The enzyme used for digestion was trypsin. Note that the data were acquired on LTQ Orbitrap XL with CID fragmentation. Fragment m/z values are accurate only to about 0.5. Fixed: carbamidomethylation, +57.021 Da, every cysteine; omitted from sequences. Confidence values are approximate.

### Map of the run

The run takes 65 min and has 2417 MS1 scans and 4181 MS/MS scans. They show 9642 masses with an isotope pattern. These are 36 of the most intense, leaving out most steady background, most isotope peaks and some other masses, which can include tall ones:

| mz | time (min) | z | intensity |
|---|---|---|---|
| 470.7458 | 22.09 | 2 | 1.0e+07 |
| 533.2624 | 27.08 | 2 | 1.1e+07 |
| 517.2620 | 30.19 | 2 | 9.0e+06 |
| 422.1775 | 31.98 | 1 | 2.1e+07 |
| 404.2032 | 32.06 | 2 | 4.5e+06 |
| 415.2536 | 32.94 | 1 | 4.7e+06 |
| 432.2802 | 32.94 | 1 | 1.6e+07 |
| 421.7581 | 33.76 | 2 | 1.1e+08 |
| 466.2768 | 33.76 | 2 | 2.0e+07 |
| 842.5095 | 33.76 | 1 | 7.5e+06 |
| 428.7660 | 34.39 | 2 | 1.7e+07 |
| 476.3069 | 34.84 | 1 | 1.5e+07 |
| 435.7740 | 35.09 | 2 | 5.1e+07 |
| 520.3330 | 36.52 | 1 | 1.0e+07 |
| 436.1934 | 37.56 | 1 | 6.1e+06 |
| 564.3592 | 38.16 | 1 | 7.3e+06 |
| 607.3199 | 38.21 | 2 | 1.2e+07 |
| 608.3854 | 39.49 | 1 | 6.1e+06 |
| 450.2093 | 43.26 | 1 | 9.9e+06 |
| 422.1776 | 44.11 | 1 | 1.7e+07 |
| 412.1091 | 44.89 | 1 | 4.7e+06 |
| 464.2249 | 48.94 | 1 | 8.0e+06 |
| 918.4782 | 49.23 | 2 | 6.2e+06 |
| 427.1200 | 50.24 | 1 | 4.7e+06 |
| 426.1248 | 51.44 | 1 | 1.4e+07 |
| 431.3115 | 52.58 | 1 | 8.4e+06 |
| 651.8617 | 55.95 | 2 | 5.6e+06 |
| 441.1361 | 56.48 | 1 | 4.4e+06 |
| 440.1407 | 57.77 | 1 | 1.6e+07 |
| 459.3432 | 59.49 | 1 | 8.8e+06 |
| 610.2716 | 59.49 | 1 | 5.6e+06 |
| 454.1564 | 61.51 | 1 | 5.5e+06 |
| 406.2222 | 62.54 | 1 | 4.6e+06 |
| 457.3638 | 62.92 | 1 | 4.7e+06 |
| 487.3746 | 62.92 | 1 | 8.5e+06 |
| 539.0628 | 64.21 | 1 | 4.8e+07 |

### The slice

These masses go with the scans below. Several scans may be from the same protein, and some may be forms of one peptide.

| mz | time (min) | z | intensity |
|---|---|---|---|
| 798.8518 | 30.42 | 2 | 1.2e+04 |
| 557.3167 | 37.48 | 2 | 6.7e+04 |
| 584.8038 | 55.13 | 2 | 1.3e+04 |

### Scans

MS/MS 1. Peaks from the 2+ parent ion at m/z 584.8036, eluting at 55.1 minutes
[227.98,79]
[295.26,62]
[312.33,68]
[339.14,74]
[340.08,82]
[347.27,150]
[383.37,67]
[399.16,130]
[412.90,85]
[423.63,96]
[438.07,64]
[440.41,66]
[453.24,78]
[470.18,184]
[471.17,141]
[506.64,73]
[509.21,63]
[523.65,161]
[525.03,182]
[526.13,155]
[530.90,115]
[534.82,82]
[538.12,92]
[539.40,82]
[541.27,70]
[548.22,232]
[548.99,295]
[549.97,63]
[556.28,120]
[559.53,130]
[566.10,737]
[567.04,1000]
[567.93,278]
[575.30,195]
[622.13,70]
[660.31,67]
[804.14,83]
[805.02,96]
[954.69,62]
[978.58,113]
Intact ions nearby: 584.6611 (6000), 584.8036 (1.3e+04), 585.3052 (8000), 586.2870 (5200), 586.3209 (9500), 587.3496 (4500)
Fragment matches:
y3: 347.27
y5: 559.53
b8: 978.58
y5-H2O: 541.27
y6: 660.31
b4: 509.21
y8: 954.69
Top hit: VDFFTLVRGD
Conf.: probable, 90%
Also possible: n/a

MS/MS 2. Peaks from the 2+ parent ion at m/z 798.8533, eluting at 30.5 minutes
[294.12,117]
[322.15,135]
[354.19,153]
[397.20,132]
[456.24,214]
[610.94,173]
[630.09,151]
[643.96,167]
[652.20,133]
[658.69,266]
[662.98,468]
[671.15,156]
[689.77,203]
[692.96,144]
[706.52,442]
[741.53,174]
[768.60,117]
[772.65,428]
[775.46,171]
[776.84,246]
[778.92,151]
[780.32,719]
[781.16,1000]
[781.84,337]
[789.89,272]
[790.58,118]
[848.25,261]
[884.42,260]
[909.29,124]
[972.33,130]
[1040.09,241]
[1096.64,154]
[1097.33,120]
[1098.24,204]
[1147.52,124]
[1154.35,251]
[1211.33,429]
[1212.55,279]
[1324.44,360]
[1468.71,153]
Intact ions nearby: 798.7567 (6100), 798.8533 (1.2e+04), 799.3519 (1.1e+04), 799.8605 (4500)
Fragment matches:
y13++ or y6: 662.98
y14++: 706.52
y12: 1211.33
y13: 1324.44
precursor-H2O++: 789.89
y11: 1154.35
b8-NH3: 671.15
y8: 909.29
y10: 1097.33
Top hit: GQSLGGGMM(+15.99)VQDDSAK
Conf.: confident, 98%
Also possible: n/a

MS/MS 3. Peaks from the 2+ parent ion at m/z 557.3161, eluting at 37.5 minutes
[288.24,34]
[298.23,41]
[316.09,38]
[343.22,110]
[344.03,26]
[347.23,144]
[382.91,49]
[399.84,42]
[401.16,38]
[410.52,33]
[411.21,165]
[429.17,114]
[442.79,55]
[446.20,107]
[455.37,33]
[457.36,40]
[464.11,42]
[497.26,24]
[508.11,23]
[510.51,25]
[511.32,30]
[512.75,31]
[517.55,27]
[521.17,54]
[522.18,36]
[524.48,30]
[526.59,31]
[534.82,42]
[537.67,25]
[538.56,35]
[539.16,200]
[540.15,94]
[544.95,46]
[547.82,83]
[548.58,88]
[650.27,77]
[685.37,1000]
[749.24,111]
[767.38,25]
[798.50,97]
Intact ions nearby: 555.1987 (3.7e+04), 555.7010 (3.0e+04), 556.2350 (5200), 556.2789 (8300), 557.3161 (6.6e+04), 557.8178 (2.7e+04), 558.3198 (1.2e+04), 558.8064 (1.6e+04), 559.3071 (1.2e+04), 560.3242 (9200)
Fragment matches:
y7: 685.37
b4-H2O: 411.21
y3: 347.23
b4: 429.17
y7++: 343.22
y4: 446.20
y8: 798.50
precursor-H2O++: 548.58
b7-H2O: 650.27
b3-H2O: 298.23
b3: 316.09
a4: 401.16
b8: 767.38
Top hit: ESVLPAAVSAR(+14.02)
Conf.: probable, 85%
Also possible: n/a

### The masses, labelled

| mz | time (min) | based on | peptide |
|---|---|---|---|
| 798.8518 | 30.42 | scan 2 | GQSLGGGMM(+15.99)VQDDSAK |
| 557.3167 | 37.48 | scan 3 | ESVLPAAVSAR(+14.02) |
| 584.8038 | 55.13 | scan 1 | VDFFTLVRGD |